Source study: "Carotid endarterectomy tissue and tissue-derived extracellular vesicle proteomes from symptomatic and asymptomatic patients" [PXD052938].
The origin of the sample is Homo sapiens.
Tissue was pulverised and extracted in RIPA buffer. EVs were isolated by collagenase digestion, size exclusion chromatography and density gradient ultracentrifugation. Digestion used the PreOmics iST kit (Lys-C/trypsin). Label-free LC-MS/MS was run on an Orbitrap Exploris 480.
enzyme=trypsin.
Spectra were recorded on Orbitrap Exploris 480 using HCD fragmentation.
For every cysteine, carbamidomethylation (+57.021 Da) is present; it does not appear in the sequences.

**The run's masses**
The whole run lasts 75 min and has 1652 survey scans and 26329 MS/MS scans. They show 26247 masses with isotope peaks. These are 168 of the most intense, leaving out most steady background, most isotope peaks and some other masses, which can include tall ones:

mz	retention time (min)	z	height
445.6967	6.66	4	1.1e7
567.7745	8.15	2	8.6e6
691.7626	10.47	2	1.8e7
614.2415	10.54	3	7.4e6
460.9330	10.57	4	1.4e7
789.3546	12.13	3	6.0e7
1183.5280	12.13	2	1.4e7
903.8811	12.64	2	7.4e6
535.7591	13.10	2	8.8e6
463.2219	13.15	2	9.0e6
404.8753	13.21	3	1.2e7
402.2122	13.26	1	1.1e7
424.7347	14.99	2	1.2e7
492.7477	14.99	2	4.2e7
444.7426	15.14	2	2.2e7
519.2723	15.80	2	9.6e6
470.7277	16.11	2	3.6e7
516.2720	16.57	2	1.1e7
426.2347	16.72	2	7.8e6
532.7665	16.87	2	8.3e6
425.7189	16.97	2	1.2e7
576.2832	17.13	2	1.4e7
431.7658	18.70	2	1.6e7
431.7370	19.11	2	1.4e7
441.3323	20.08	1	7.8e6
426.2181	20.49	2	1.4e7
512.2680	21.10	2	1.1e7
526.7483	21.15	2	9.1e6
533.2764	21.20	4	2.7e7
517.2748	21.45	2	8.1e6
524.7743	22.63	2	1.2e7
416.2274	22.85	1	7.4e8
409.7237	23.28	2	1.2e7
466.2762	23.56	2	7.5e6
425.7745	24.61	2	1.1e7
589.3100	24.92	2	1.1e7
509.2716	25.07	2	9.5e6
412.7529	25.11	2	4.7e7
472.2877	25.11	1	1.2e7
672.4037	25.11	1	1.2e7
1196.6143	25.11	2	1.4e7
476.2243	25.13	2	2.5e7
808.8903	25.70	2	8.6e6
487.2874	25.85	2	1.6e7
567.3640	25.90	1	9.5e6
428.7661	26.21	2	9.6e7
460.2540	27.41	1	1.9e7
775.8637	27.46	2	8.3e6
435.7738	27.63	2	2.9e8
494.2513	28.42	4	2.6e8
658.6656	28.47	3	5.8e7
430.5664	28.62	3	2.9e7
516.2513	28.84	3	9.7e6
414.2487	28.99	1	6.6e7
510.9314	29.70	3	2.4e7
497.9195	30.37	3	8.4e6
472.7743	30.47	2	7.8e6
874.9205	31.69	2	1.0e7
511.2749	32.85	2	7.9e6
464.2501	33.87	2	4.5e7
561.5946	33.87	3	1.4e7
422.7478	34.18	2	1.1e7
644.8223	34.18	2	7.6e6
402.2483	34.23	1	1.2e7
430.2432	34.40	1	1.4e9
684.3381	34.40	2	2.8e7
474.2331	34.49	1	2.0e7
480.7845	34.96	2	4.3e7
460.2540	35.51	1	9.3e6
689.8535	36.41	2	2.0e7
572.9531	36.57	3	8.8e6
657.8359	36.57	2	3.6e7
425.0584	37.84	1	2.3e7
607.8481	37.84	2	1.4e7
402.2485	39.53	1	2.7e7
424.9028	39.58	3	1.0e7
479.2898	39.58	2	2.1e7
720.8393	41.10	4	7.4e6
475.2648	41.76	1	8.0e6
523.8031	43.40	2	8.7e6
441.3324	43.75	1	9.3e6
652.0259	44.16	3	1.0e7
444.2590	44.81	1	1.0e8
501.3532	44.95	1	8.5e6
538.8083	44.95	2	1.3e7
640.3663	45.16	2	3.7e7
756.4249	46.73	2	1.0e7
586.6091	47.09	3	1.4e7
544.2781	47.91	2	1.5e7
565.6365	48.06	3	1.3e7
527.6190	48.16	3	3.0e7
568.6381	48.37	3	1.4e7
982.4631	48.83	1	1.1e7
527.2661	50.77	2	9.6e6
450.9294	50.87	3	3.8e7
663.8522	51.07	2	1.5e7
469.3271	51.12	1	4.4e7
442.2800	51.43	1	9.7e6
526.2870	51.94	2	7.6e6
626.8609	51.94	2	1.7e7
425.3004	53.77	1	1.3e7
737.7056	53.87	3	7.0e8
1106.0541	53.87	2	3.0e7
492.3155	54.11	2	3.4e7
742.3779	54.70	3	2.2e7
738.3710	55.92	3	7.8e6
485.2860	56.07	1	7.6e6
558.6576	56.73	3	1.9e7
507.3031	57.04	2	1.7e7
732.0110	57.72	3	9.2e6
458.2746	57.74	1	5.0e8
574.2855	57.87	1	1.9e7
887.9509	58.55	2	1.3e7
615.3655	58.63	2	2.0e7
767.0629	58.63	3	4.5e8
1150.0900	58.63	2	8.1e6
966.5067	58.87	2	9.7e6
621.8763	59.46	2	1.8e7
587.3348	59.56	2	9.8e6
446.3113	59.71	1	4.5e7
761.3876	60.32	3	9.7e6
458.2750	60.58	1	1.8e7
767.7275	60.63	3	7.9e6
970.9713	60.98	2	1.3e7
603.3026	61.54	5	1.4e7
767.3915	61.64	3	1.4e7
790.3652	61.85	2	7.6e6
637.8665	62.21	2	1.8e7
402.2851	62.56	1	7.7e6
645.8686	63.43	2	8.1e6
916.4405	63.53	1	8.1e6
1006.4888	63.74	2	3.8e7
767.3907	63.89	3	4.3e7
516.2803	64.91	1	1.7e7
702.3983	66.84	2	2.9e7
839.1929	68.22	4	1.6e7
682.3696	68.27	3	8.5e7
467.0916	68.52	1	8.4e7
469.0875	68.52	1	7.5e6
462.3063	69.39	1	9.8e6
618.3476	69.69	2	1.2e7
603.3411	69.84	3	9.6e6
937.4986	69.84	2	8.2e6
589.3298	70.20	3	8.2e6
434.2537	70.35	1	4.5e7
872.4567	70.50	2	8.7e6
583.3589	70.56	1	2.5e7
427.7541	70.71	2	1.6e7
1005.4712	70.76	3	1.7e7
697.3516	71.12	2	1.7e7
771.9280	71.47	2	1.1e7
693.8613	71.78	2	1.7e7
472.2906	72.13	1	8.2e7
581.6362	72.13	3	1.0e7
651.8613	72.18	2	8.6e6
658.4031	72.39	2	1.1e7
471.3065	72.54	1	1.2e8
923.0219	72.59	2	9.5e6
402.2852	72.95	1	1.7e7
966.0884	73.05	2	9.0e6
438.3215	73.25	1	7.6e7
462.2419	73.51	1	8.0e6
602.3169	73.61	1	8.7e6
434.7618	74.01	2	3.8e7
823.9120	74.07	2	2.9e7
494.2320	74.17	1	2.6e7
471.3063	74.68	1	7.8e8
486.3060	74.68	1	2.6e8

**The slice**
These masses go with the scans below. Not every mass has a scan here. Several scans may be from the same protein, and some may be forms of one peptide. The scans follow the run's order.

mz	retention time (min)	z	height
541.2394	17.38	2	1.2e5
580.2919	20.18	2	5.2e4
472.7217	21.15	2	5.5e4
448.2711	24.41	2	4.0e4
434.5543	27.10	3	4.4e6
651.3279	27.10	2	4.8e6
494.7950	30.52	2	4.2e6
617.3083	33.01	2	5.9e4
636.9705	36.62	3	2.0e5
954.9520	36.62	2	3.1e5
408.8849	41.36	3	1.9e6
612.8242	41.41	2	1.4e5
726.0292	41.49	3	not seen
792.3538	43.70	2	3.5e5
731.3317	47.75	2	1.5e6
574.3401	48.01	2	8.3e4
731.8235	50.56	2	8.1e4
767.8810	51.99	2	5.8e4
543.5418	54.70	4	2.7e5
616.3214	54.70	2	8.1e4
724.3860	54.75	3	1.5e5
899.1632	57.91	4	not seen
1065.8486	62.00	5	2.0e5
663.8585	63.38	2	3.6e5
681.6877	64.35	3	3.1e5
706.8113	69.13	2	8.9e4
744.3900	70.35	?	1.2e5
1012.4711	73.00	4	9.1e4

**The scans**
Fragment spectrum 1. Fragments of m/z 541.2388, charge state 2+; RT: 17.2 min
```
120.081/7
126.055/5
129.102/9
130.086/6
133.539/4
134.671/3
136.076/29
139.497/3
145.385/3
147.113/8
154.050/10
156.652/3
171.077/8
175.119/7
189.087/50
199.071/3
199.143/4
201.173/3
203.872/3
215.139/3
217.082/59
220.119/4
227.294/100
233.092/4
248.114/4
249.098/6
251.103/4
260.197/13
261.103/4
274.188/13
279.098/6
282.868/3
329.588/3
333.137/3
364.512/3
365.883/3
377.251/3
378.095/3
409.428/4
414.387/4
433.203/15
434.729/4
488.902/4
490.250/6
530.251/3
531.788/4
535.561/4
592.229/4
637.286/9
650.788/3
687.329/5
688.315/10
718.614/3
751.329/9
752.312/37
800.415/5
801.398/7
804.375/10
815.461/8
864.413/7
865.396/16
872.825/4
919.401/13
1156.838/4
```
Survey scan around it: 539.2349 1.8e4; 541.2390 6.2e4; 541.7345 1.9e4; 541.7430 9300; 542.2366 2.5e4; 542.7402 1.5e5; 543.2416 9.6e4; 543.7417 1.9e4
Annotated peaks: {"217.08": "b2", "189.09": "a2", "752.31": "y6", "865.40": "y7", "433.20": "y7(2+)", "260.20": "y2", "688.32": "y6-64", "129.10": "y1-18", "637.29": "y5", "147.11": "y1", "801.40": "y7-64", "490.25": "y4", "130.09": "y1-17", "592.23": "b5", "378.10": "int DM(ox)N(deam)", "199.07": "b2-18"}
Possible sequences:
1. SEIDM(ox)N(deam)DIK: 0.95

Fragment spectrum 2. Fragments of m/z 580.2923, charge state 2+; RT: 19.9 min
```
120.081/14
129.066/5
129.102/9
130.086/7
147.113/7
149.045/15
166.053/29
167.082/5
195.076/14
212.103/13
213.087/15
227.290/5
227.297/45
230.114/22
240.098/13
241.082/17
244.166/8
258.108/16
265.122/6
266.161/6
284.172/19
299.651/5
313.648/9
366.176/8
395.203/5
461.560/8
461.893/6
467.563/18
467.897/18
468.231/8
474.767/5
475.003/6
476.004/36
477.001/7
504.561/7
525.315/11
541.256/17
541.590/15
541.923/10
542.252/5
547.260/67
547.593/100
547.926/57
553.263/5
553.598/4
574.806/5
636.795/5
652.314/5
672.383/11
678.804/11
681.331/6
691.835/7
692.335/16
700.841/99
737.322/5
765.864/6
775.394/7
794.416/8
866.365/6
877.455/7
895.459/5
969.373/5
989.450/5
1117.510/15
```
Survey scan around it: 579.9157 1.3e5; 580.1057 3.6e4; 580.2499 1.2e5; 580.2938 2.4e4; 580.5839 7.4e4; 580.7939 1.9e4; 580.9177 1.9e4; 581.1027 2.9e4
Annotated peaks: {"166.05": "y1", "794.42": "b8", "877.46": "b9-18", "265.12": "y2", "681.33": "b7", "895.46": "b9"}
Possible sequences:
1. SVTHANALTVM(ox): 0.70
2. something unlisted: 0.30

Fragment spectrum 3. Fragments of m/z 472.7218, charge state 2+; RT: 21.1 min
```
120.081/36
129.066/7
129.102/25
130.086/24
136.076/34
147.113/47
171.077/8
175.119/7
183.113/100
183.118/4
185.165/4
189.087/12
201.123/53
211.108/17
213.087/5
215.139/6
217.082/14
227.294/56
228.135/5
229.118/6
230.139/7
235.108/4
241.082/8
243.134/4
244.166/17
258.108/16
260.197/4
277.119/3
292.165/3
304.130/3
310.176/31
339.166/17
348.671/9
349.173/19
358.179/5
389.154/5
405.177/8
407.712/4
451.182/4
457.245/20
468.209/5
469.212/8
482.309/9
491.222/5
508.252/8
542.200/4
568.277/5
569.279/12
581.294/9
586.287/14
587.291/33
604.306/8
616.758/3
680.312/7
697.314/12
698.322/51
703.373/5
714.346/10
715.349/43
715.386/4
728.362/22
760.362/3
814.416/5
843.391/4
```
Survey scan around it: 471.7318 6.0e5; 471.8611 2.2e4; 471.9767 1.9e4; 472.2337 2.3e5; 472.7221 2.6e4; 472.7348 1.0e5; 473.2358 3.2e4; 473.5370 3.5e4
Annotated peaks: {"147.11": "y1", "120.08": "imm. F", "136.08": "imm. Y", "129.10": "y1-18", "130.09": "y1-17", "728.36": "y6", "244.17": "y2", "217.08": "b2", "189.09": "a2", "581.29": "y5", "843.39": "y7", "451.18": "b4"}
Possible sequences:
1. TDFSSYPK: 0.99

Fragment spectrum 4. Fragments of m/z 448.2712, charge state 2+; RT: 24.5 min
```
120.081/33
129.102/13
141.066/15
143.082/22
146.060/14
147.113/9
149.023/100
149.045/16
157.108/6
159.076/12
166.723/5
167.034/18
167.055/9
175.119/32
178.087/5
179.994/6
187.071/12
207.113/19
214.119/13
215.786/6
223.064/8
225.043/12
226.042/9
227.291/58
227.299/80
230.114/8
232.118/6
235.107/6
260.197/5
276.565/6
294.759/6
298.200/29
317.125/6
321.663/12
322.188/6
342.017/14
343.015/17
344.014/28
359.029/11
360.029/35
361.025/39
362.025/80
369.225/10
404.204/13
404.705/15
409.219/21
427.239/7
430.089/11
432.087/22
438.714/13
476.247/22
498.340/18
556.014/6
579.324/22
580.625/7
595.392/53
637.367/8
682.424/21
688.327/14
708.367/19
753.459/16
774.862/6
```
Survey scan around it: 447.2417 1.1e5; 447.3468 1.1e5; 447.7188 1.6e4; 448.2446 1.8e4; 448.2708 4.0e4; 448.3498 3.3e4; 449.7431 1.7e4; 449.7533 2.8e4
Annotated peaks: {"595.39": "y5", "175.12": "y1", "298.20": "y5(2+)", "143.08": "b2", "682.42": "y6", "498.34": "y4", "753.46": "y7", "214.12": "b3", "157.11": "y1-18"}
Possible sequences:
1. AAASPPLLR: 0.99

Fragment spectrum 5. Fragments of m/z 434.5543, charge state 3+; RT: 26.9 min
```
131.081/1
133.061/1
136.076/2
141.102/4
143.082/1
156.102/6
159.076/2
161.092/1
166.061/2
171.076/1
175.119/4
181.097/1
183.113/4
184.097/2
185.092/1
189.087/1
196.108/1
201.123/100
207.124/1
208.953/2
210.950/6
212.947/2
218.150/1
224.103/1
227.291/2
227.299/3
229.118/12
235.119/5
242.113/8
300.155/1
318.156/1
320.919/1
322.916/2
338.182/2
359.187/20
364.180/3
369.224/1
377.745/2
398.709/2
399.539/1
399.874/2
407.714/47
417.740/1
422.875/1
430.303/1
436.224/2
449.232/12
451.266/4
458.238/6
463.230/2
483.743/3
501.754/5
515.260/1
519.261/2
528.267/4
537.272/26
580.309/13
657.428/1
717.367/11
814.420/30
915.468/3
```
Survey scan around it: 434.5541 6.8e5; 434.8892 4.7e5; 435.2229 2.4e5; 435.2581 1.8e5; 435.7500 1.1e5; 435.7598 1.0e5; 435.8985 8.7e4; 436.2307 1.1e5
Annotated peaks: {"201.12": "a2", "407.71": "y6(2+)", "814.42": "y6", "537.27": "y9(2+)", "359.19": "y5(2+)", "580.31": "y4", "449.23": "y7-18(2+)", "229.12": "b2", "717.37": "y5", "458.24": "y7(2+)", "501.75": "y8(2+)", "235.12": "int PH", "175.12": "y1", "528.27": "y9-18(2+)", "451.27": "y3", "915.47": "y7", "159.08": "int AS", "398.71": "y6-18(2+)", "136.08": "imm. Y", "338.18": "y2", "131.08": "int AS-28", "207.12": "int PH-28", "189.09": "int ST", "171.08": "int ST-18", "300.16": "b3", "161.09": "int ST-28"}
Possible sequences:
1. DIASTPHELYR: 0.99

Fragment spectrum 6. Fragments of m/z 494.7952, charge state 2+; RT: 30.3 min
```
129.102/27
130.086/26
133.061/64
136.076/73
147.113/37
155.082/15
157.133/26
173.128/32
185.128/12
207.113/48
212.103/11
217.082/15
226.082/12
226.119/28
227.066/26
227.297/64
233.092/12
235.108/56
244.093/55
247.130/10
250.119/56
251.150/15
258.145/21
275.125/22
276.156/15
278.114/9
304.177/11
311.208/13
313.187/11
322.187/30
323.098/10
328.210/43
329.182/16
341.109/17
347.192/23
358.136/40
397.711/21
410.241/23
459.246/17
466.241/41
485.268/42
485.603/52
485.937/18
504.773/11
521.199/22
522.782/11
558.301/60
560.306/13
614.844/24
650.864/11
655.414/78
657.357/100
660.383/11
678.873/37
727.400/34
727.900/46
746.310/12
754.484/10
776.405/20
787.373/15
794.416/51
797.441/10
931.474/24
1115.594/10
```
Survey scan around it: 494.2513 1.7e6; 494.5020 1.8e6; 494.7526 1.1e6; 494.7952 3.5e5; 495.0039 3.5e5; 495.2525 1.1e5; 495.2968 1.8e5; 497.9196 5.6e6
Annotated peaks: {"655.41": "y6", "136.08": "imm. Y", "235.11": "b2", "207.11": "a2", "328.21": "y6(2+)", "147.11": "y1", "129.10": "y1-18", "130.09": "y1-17", "410.24": "int PIAQ", "313.19": "int IAQ", "754.48": "y7"}
Possible sequences:
1. AYVPIAQVK: 0.90
Probable second peptide in the scan: DQNYPGAIAIHHPNVAEK, 4+, precursor 494.25. Ions: b2 244.09, y2 276.16, y3 347.19, b3 358.14, b4 521.20, y5 560.31, y6 657.36, b7 746.31, y7 794.42, y8 931.47, y10 1115.59

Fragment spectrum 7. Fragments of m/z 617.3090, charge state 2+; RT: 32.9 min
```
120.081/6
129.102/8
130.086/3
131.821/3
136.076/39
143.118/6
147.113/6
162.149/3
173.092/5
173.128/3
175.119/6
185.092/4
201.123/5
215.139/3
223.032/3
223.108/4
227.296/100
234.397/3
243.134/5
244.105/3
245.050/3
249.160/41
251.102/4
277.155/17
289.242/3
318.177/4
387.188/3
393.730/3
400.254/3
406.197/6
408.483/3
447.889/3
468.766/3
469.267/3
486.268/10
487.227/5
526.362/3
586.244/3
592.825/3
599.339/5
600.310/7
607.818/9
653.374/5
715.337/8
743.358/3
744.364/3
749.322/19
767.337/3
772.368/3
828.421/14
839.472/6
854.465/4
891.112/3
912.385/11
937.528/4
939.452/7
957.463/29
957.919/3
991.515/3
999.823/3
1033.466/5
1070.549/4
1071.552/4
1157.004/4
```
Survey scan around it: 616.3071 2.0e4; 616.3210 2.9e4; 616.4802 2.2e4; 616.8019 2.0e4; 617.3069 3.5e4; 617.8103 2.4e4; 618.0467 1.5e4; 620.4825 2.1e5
Annotated peaks: {"249.16": "a2", "136.08": "imm. Y", "957.46": "y9", "277.16": "b2", "828.42": "y8", "486.27": "y5", "129.10": "y1-18", "715.34": "y7", "600.31": "y6", "939.45": "y9-18", "406.20": "b3", "147.11": "y1", "1071.55": "y10 M+1", "1070.55": "y10", "318.18": "y3", "130.09": "y1-17"}
Possible sequences:
1. YLELDNPAGNK: 0.99

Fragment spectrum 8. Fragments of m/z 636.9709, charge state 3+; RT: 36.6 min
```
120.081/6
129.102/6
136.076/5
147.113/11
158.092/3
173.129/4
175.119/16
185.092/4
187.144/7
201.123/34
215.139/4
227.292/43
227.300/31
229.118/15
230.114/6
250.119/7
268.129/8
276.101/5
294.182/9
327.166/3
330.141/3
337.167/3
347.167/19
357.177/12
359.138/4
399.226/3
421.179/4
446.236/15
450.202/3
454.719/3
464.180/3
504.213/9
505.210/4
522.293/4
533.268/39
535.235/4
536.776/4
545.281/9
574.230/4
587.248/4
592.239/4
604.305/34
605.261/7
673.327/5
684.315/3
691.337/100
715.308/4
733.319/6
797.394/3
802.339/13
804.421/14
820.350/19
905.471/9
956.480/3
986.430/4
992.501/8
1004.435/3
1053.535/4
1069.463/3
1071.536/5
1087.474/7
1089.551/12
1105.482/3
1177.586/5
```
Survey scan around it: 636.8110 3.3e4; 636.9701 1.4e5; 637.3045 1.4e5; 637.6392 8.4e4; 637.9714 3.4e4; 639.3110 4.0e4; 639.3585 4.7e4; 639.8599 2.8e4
Annotated peaks: {"691.34": "y7", "533.27": "y5", "201.12": "a2", "604.31": "y6", "347.17": "y3", "820.35": "b7", "175.12": "y1", "446.24": "y4", "229.12": "b2", "804.42": "y8", "802.34": "b7-18", "1089.55": "y11", "357.18": "b3", "905.47": "y9", "545.28": "y11(2+)", "504.21": "b4", "992.50": "y10", "605.26": "b5", "187.14": "int TL-28", "1087.47": "b10-18", "733.32": "b6", "230.11": "int TQ", "276.10": "int QM(ox)", "1071.54": "y11-18", "673.33": "y7-18", "587.25": "b5-18", "185.09": "int SP", "505.21": "int QM(ox)TQ", "986.43": "b9-18", "715.31": "b6-18", "215.14": "int TL", "464.18": "int M(ox)TQS", "1004.44": "b9", "330.14": "y3-17", "399.23": "int PSTL", "1105.48": "b10", "337.17": "y7-18(2+)", "158.09": "y1-17"}
Possible sequences:
1. DIQM(ox)TQSPSTLSASVGDR: 0.99

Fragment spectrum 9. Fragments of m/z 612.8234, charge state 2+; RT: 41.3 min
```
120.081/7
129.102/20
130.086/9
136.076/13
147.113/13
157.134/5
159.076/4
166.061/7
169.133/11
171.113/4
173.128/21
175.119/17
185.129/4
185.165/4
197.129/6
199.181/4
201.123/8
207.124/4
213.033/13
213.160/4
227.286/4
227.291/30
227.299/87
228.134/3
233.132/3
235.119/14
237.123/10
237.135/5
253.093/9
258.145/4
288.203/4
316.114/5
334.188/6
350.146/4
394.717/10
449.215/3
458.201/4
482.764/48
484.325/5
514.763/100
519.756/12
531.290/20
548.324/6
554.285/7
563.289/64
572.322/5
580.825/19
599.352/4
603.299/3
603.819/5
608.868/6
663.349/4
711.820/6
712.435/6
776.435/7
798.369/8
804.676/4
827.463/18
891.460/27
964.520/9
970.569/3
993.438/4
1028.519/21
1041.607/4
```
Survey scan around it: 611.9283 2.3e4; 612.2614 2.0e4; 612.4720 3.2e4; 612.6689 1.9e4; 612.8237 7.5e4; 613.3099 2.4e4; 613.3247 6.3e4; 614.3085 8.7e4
Annotated peaks: {"514.76": "y8(2+)", "563.29": "y9(2+)", "482.76": "y8-64(2+)", "891.46": "y7", "1028.52": "y8", "531.29": "y4-17", "580.83": "parent-64(2+)", "827.46": "y7-64", "175.12": "y1", "169.13": "a2", "964.52": "y8-64", "776.44": "y6", "554.29": "y9-18(2+)", "334.19": "b3", "197.13": "b2", "712.44": "y6-64", "548.32": "y4", "603.82": "parent-18(2+)", "484.33": "y4-64", "663.35": "y5", "350.15": "int PHD", "288.20": "y2", "599.35": "y5-64", "449.22": "b4"}
Possible sequences:
1. VPHDLDM(ox)LLR: 0.99

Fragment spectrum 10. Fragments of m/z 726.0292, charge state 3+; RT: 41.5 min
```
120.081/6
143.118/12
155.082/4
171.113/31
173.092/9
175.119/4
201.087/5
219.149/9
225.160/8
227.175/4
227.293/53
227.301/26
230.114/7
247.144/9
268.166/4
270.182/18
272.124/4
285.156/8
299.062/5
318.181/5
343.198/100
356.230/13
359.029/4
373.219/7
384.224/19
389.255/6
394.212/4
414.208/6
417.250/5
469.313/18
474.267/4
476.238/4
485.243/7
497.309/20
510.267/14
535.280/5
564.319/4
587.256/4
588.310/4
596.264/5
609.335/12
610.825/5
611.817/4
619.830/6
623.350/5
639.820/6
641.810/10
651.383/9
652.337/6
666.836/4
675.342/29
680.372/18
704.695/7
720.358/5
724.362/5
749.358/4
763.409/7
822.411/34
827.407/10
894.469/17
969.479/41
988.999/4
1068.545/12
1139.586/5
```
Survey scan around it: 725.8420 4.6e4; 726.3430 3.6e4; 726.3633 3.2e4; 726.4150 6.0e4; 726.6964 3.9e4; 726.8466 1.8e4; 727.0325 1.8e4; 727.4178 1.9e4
Annotated peaks: {"675.34": "b14(2+)", "680.37": "y6", "894.47": "b9", "510.27": "y4", "609.34": "y5", "827.41": "y7", "641.81": "y12(2+)", "173.09": "a2", "230.11": "int GTA", "763.41": "y7-64", "704.70": "parent-64(3+)", "120.08": "imm. F", "639.82": "b13(2+)", "414.21": "y7(2+)", "201.09": "b2", "724.36": "b7", "720.36": "parent-17(3+)", "268.17": "int VAP", "175.12": "y1", "272.12": "b3"}
Possible sequences:
1. AEATTLHVAPQ(deam)GTAM(ox)AVSTFR: 0.95

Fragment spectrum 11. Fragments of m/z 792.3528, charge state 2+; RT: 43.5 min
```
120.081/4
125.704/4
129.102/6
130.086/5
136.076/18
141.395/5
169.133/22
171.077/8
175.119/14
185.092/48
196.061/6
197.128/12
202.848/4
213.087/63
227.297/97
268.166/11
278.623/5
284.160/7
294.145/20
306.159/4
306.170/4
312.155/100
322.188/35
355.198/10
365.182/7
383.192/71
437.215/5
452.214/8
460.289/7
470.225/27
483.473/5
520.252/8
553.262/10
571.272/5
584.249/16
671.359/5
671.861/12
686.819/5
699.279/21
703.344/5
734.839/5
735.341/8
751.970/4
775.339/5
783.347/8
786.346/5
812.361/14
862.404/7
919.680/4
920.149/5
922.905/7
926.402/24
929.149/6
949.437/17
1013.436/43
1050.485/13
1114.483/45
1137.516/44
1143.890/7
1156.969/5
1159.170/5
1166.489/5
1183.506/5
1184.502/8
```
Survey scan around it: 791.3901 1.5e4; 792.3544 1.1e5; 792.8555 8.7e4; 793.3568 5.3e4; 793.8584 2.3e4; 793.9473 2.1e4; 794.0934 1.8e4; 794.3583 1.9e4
Annotated peaks: {"312.16": "b3", "383.19": "b4", "213.09": "b2", "185.09": "a2", "1114.48": "y9", "1137.52": "y10-64", "1013.44": "y8", "322.19": "y2", "470.23": "b5", "926.40": "y7", "169.13": "int PV-28", "699.28": "y5", "294.15": "b3-18", "949.44": "y8-64", "584.25": "y4", "175.12": "y1", "812.36": "y6", "1050.49": "y9-64", "197.13": "int PV", "268.17": "int PVA", "355.20": "a4", "553.26": "b6-18", "735.34": "y13(2+) M+1", "452.21": "b5-18", "783.35": "parent-18(2+)", "520.25": "y4-64", "862.40": "y7-64", "284.16": "a3", "365.18": "b4-18", "571.27": "b6", "734.84": "y13(2+)", "437.22": "y3", "1183.51": "y10-18", "120.08": "imm. F"}
Possible sequences:
1. DPVASTSNLDM(ox)DFR: 0.99

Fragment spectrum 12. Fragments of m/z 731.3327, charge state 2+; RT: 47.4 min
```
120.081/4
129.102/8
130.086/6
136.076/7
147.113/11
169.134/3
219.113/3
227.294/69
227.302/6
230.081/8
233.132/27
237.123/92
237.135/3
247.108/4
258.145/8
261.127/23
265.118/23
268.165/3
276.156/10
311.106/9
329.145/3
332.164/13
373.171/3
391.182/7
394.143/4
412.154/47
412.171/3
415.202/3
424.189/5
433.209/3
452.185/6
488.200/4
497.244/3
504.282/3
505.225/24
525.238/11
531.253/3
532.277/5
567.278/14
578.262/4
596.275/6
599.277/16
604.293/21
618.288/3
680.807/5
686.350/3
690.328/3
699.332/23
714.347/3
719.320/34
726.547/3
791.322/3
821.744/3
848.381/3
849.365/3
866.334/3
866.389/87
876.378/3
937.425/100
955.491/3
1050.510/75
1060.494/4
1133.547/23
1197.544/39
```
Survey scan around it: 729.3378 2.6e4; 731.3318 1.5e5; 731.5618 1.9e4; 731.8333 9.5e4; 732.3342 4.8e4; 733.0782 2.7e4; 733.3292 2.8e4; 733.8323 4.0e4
Annotated peaks: {"937.43": "y8", "237.12": "a2", "866.39": "y7", "1050.51": "y9", "412.15": "b3", "1197.54": "y10", "719.32": "y6", "233.13": "int M(ox)L-28", "505.23": "y4", "261.13": "int M(ox)L", "1133.55": "y10-64", "265.12": "b2", "699.33": "parent-64(2+)", "604.29": "y5", "599.28": "y10(2+)", "567.28": "y10-64(2+)", "332.16": "int M(ox)LA", "525.24": "b4", "147.11": "y1", "276.16": "y2", "311.11": "int YM(ox)", "258.15": "y2-18", "129.10": "y1-18", "136.08": "imm. Y", "391.18": "y3", "596.28": "b5", "130.09": "y1-17", "424.19": "int YM(ox)L", "532.28": "b5-64", "680.81": "y11(2+)", "488.20": "y4-17", "120.08": "imm. F", "578.26": "b5-18", "394.14": "b3-18", "247.11": "b2-18", "433.21": "int AFDV", "329.15": "int DVN", "497.24": "a4", "849.37": "y7-17", "219.11": "int AF", "373.17": "y3-18", "848.38": "y7-18"}
Possible sequences:
1. TYM(ox)LAFDVNDEK: 0.99

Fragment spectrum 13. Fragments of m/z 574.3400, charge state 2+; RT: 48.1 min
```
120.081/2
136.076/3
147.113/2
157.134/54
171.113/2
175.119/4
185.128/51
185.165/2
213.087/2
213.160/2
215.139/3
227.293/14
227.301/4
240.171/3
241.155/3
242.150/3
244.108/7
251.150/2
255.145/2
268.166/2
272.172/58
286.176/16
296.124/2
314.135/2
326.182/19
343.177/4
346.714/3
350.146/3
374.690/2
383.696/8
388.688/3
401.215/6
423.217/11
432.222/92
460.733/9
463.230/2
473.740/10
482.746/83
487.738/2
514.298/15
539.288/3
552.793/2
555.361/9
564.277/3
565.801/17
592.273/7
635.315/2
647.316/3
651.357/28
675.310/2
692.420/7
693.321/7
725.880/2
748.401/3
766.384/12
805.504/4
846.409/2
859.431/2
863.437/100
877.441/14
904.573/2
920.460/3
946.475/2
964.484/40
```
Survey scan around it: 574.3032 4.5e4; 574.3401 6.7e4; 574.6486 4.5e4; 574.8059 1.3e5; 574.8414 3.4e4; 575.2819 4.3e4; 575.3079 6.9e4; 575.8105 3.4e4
Annotated peaks: {"555.36": "y5", "244.11": "b2", "692.42": "y6", "343.18": "b3", "805.50": "y7", "175.12": "y1", "346.71": "y6(2+)", "904.57": "y8"}
Possible sequences:
1. GWVIHPLGLR: 0.90

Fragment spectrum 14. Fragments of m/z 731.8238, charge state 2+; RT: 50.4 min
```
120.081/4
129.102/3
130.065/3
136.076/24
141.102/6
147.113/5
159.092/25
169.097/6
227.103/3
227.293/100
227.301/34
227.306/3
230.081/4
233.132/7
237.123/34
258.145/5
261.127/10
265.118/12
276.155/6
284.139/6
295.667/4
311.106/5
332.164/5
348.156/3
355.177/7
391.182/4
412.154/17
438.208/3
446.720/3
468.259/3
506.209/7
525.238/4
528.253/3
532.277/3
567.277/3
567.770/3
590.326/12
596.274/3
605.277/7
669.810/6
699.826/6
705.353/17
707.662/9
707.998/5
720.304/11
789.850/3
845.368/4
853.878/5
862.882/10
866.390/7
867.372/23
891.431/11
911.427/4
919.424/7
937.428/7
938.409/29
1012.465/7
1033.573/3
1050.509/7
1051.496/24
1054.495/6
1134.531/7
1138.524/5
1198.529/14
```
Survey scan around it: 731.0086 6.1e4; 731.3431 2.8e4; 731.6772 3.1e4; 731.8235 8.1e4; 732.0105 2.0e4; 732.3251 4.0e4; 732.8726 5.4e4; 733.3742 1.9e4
Compared with scan 12, this peptide measures about 0.98 Da heavier. Shared peaks include scan 12's b2, b3, b4, b5, y1, y2 and y3. Shifted by that mass: scan 12's y4 to 506.21, y5 to 605.28, y6 to 720.30, y7 to 867.37, y8 to 938.41.
Annotated peaks: {"237.12": "a2", "938.41": "y8", "136.08": "imm. Y", "1051.50": "y9", "867.37": "y7", "412.15": "b3", "1198.53": "y10", "265.12": "b2", "720.30": "y6", "1134.53": "y10-64", "605.28": "y5", "506.21": "y4", "276.16": "y2", "699.83": "parent-64(2+)", "332.16": "int M(ox)LA", "147.11": "y1", "258.15": "y2-18", "391.18": "y3", "525.24": "b4", "120.08": "imm. F", "596.27": "b5", "129.10": "y1-18", "532.28": "b5-64", "348.16": "b3-64"}
Possible sequences:
1. TYM(ox)LAFDVN(deam)DEK: 0.99

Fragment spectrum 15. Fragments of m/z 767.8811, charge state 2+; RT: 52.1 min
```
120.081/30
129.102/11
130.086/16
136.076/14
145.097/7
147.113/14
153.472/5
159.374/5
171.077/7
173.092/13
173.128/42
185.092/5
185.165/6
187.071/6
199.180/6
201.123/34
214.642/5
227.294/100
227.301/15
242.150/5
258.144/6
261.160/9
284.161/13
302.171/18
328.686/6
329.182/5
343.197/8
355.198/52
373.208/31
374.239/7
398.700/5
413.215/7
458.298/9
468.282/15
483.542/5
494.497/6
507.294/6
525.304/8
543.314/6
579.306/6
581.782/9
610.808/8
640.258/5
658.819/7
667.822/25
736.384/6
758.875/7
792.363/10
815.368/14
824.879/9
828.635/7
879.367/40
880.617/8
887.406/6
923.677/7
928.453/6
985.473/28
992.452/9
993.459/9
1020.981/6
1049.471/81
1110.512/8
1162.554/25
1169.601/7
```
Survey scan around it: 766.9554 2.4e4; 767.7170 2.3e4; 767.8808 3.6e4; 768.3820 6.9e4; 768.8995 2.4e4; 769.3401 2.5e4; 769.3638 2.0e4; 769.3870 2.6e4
Annotated peaks: {"1049.47": "y9", "355.20": "b4-18", "173.13": "a2", "879.37": "y7", "201.12": "b2", "373.21": "b4", "120.08": "imm. F", "985.47": "y9-64", "667.82": "y12(2+)", "1162.55": "y10", "302.17": "b3", "130.09": "y1-17", "468.28": "b5-18", "815.37": "y7-64", "147.11": "y1", "284.16": "b3-18", "173.09": "int TA", "129.10": "y1-18", "993.46": "y8 M+1", "581.78": "y10(2+)", "992.45": "y8", "343.20": "int TAIG", "525.30": "b6-18", "413.22": "y3", "758.88": "parent-18(2+)", "145.10": "int TA-28", "1169.60": "y11-64", "658.82": "y12-18(2+)", "928.45": "y8-64", "543.31": "b6", "258.14": "y2-18", "242.15": "int AIG"}
Possible sequences:
1. TVTAIGIGDM(ox)FHEK: 0.99

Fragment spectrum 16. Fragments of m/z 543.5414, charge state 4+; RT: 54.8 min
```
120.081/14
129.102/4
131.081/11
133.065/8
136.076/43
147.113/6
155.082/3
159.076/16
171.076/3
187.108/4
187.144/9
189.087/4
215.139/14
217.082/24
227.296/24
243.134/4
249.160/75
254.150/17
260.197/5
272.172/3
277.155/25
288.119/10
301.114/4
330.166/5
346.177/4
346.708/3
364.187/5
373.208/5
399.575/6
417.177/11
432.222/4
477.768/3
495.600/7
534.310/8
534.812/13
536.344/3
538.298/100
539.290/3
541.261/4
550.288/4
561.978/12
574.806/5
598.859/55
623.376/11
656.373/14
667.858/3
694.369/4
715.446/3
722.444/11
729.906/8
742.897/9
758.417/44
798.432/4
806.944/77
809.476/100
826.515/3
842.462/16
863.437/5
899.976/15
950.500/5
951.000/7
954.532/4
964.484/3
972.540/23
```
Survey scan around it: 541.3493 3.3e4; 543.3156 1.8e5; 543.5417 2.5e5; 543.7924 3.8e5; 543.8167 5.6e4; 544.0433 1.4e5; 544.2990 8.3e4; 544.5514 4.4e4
Annotated peaks: {"538.30": "y14(3+)", "806.94": "y14(2+)", "598.86": "y10(2+)", "758.42": "y13(2+)", "217.08": "int TD", "254.15": "b3-18", "842.46": "y15(2+)", "159.08": "b2", "899.98": "y16(2+)", "120.08": "imm. F", "656.37": "y11(2+)", "215.14": "int TI", "561.98": "y15(3+)", "131.08": "a2", "417.18": "int PGFD", "288.12": "int TDA", "187.14": "int TI-28", "729.91": "y12(2+)", "951.00": "y17(2+) M+1", "399.58": "y10(3+)", "147.11": "y1", "950.50": "y17(2+)", "373.21": "b4", "330.17": "int ITD", "541.26": "b6-18", "189.09": "int TD-28", "129.10": "y1-18", "798.43": "y14-17(2+)", "539.29": "parent-17(4+)", "155.08": "int PG", "715.45": "y6"}
Possible sequences:
1. GTITDAPGFDPLRDAEVLRK: 0.99
Probable second peptide in the scan: LYSVSYLLK, 2+, precursor 543.32. Ions: y2 260.20, b2 277.16, b3 364.19, y4 536.34, b5 550.29, y5 623.38, y6 722.44, y7 809.48, y8 972.54

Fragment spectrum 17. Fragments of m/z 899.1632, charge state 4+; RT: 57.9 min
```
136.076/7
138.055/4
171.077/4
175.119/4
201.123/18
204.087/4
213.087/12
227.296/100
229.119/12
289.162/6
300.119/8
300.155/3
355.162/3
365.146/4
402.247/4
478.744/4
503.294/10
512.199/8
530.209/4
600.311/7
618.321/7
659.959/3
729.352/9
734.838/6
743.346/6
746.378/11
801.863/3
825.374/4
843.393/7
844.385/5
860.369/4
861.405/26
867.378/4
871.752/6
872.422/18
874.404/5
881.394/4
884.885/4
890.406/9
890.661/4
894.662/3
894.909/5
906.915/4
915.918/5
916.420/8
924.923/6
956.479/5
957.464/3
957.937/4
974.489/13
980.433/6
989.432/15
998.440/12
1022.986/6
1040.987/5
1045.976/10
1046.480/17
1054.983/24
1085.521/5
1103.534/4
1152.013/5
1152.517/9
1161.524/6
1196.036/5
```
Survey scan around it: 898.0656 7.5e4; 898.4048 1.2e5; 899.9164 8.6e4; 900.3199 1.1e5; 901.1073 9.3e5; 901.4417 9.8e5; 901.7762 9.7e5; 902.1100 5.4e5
Relative to scan 5, this peptide measures about 2291.98 Da heavier. Shared peaks include that scan's b2, b3 and y1.
Annotated peaks: {"861.41": "y7", "201.12": "a2", "1046.48": "b18(2+) M+1", "989.43": "b17(2+)", "974.49": "y8", "229.12": "b2", "213.09": "int PD", "746.38": "y6", "1045.98": "b18(2+)", "503.29": "y4", "1152.52": "b20(2+) M+1", "729.35": "y6-17", "300.12": "int PDS", "916.42": "b16(2+) M+1", "618.32": "y5", "600.31": "y5-18", "843.39": "y7-18", "136.08": "imm. Y", "743.35": "y13-18(2+)", "289.16": "y2", "980.43": "b17-18(2+)", "956.48": "y8-18", "894.91": "parent-17(4+)", "1040.99": "y18-18(2+)", "915.92": "b16(2+)", "844.39": "y7-17", "1152.01": "b20(2+)", "1085.52": "y9-18", "906.92": "b16-18(2+)", "175.12": "y1", "1103.53": "y9", "402.25": "y3", "530.21": "int PDSTE", "478.74": "y8-18(2+)", "659.96": "b17(3+)", "300.16": "b3", "894.66": "parent-18(4+)", "957.46": "y8-17"}
Possible sequences:
1. DIASTPHELYRN(-nh3)DYATM(ox)LPDSTEIDQDTINR: 0.55
2. something unlisted: 0.45

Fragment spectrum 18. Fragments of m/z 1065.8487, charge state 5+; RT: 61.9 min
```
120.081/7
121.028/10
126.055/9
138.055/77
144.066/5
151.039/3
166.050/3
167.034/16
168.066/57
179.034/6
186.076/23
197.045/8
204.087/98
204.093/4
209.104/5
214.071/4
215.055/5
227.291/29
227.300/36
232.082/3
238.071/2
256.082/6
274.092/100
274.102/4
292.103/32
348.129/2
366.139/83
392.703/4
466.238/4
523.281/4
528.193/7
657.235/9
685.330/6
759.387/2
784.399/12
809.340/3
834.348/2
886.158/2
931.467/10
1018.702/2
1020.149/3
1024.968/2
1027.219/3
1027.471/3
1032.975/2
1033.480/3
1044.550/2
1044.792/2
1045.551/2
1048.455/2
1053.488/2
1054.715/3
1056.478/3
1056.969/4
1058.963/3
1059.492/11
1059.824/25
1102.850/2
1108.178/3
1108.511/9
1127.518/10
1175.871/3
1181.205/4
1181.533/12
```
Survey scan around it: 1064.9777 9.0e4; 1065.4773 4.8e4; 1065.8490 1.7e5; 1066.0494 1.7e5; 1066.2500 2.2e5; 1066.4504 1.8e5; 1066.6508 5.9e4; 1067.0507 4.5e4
Annotated peaks: {"274.09": "NeuAc-H2O", "204.09": "HexNAc", "366.14": "HexHexNAc", "138.06": "HexNAc fragment", "168.07": "HexNAc-2H2O", "292.10": "NeuAc", "1059.82": "Y1(3+) M+1", "186.08": "HexNAc-H2O", "1181.53": "Y3(3+) M+1", "784.40": "b7", "1059.49": "Y1(3+)", "931.47": "b8", "657.24": "HexHexNAcNeuAc", "1108.51": "Y1+Fuc(3+) M+1", "120.08": "imm. F", "528.19": "Hex2HexNAc", "685.33": "b6", "209.10": "b2", "144.07": "HexNAc fragment", "466.24": "b8(2+)", "392.70": "b7(2+)", "1181.21": "Y3(3+)", "274.10": "int TDG", "1175.87": "Y2+Fuc(3+)", "1108.18": "Y1+Fuc(3+)", "1045.55": "b9 M+1", "759.39": "b14(2+)", "1044.55": "b9", "886.16": "Y3(4+)"}
Possible sequences:
1. HAELSFVFLTDGVTGN(HexNAc4Hex5Fuc1NeuAc2)DSLHESAHSM(ox)R via the M+1 peak: 0.90

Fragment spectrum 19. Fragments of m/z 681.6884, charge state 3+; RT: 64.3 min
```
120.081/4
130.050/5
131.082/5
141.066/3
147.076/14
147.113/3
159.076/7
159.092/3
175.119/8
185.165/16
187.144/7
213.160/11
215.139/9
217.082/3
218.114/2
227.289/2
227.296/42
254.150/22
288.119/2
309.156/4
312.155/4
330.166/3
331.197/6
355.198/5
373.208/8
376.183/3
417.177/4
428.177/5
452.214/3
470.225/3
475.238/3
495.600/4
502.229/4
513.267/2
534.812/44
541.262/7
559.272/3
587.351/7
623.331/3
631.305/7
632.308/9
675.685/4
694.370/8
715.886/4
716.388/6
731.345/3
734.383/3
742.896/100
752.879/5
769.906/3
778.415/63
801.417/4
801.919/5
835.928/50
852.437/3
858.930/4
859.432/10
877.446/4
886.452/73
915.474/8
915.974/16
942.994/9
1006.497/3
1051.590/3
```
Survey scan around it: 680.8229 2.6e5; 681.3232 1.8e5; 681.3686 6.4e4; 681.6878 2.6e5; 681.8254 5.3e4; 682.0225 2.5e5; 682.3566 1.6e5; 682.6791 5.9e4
Against scan 16, the neutral mass is about 128.09 Da lighter. Recurring here: scan 16's b2 and b4. Moved by the same mass, divided by the ion's charge: scan 16's y6 to 587.35 (y5 here), y10(2+) to 534.81 (y9(2+) here), y13(2+) to 694.37 (y12(2+) here), y14(2+) to 742.90 (y13(2+) here), y15(2+) to 778.42 (y14(2+) here).
Annotated peaks: {"742.90": "y13(2+)", "886.45": "y16(2+)", "778.42": "y14(2+)", "835.93": "y15(2+)", "534.81": "y9(2+)", "254.15": "b3-18", "185.17": "int VL-28", "213.16": "int VL", "942.99": "y17(2+)", "215.14": "int TI", "694.37": "y12(2+)", "373.21": "b4", "175.12": "y1", "541.26": "b6-18", "587.35": "y5", "187.14": "int TI-28", "159.08": "b2", "355.20": "b4-18", "131.08": "a2", "417.18": "int PGFD", "120.08": "imm. F", "312.16": "int ITD-18", "877.45": "y16-18(2+)", "675.69": "parent-18(3+)", "217.08": "int TD", "1051.59": "y9-17", "330.17": "int ITD", "769.91": "y14-17(2+)", "470.23": "b5-18", "141.07": "b2-18", "559.27": "b6", "734.38": "y13-17(2+)", "288.12": "int TDA"}
Possible sequences:
1. GTITDAPGFDPLRDAEVLR: 0.99

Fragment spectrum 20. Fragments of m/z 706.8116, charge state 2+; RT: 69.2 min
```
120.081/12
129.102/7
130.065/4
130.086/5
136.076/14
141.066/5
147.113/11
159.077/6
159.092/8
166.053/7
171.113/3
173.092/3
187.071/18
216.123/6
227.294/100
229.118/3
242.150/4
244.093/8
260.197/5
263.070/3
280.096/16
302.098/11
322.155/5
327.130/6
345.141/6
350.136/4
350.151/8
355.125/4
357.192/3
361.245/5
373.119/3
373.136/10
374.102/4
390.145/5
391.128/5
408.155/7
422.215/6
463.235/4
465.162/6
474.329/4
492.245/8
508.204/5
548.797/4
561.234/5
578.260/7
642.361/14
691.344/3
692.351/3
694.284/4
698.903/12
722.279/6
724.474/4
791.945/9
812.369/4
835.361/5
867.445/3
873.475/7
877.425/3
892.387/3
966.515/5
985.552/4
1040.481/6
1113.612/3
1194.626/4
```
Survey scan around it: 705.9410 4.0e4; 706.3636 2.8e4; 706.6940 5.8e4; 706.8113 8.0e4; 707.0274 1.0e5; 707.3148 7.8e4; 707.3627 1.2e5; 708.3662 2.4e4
Annotated peaks: {"187.07": "b2", "280.10": "y2", "136.08": "imm. Y", "302.10": "int DGE", "373.14": "b4", "244.09": "b3", "159.09": "imm. W", "408.16": "y3", "166.05": "y1", "578.26": "y5", "345.14": "a4", "465.16": "int DGEY", "1040.48": "y8", "722.28": "b6", "159.08": "a2", "561.23": "y5-17", "391.13": "y3-17", "835.36": "b7", "390.15": "y3-18", "694.28": "a6", "350.14": "int GEY", "463.24": "int YWL", "355.13": "b4-18", "877.43": "y7", "263.07": "y2-17", "691.34": "y6", "357.19": "int WLG", "892.39": "b8"}
Possible sequences:
1. ADGEYWLGLQNM(ox): 0.99

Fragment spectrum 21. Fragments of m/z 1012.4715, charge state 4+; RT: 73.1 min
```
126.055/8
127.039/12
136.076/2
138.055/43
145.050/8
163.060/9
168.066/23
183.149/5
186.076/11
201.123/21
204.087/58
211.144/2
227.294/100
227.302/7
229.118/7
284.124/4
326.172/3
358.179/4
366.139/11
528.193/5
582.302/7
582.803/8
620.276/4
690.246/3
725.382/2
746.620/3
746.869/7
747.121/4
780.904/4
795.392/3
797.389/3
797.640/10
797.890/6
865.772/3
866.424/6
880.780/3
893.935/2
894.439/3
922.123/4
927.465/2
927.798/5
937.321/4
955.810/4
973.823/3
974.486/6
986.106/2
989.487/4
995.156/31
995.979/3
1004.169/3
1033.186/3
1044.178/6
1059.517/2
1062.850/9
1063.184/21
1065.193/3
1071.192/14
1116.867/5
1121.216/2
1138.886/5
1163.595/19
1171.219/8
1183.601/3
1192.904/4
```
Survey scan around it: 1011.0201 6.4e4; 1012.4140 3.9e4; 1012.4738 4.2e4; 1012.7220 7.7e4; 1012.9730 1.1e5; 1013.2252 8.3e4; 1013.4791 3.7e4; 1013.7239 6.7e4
Annotated peaks: nothing assigned
Possible sequences: no confident match

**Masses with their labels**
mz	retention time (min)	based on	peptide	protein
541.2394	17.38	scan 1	SEIDM(ox)N(deam)DIK	ANXA1
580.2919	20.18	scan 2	SVTHANALTVM(ox) (uncertain)	SLC4A1 (or a close relative), if the peptide is right
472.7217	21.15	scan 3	TDFSSYPK	MMP19
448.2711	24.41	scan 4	AAASPPLLR	VAT1
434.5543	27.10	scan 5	DIASTPHELYR	COL6A2
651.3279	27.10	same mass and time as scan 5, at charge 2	DIASTPHELYR	COL6A2
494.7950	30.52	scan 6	AYVPIAQVK	GPNMB
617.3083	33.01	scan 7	YLELDNPAGNK	C7
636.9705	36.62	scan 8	DIQM(ox)TQSPSTLSASVGDR	Immunoglobulin kappa light chain (P0DOX7) (or a close relative)
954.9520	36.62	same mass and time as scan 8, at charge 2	DIQM(ox)TQSPSTLSASVGDR	Immunoglobulin kappa light chain (P0DOX7) (or a close relative)
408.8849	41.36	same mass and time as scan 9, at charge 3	VPHDLDM(ox)LLR	PLTP
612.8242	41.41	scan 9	VPHDLDM(ox)LLR	PLTP
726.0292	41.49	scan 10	AEATTLHVAPQ(deam)GTAM(ox)AVSTFR	C8G
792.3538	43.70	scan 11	DPVASTSNLDM(ox)DFR	PLTP
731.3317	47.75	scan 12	TYM(ox)LAFDVNDEK	ORM1
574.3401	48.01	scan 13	GWVIHPLGLR	SLC4A1
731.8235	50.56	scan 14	TYM(ox)LAFDVN(deam)DEK	ORM1
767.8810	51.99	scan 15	TVTAIGIGDM(ox)FHEK	COL6A2
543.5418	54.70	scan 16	GTITDAPGFDPLRDAEVLRK	ANXA11
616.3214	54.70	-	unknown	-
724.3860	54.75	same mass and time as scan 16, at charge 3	GTITDAPGFDPLRDAEVLRK	ANXA11
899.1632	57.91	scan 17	DIASTPHELYRN(-nh3)DYATM(ox)LPDSTEIDQDTINR (uncertain)	COL6A2, if the peptide is right
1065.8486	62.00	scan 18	HAELSFVFLTDGVTGN(HexNAc4Hex5Fuc1NeuAc2)DSLHESAHSM(ox)R via the M+1 peak	COL6A2
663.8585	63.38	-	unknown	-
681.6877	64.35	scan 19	GTITDAPGFDPLRDAEVLR	ANXA11
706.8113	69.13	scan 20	ADGEYWLGLQNM(ox)	MFAP4
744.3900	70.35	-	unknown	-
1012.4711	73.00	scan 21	unknown	-

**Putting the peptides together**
- Scans 5, 15 and 18: 3 peptides of Collagen alpha-2(VI) chain (COL6A2, P12110). These scans cover residues 203-213, 753-766 and 939-965 of its 1019 residues. Scan 17 may belong here too.
- Scans 9 and 11: 2 peptides of Phospholipid transfer protein (PLTP, P55058). These scans cover residues 222-235 and 295-304 of its 493 residues.
- Scans 16 and 19: 2 peptides of Annexin A11 (ANXA11, P50995). These scans cover residues 192-211 of its 505 residues.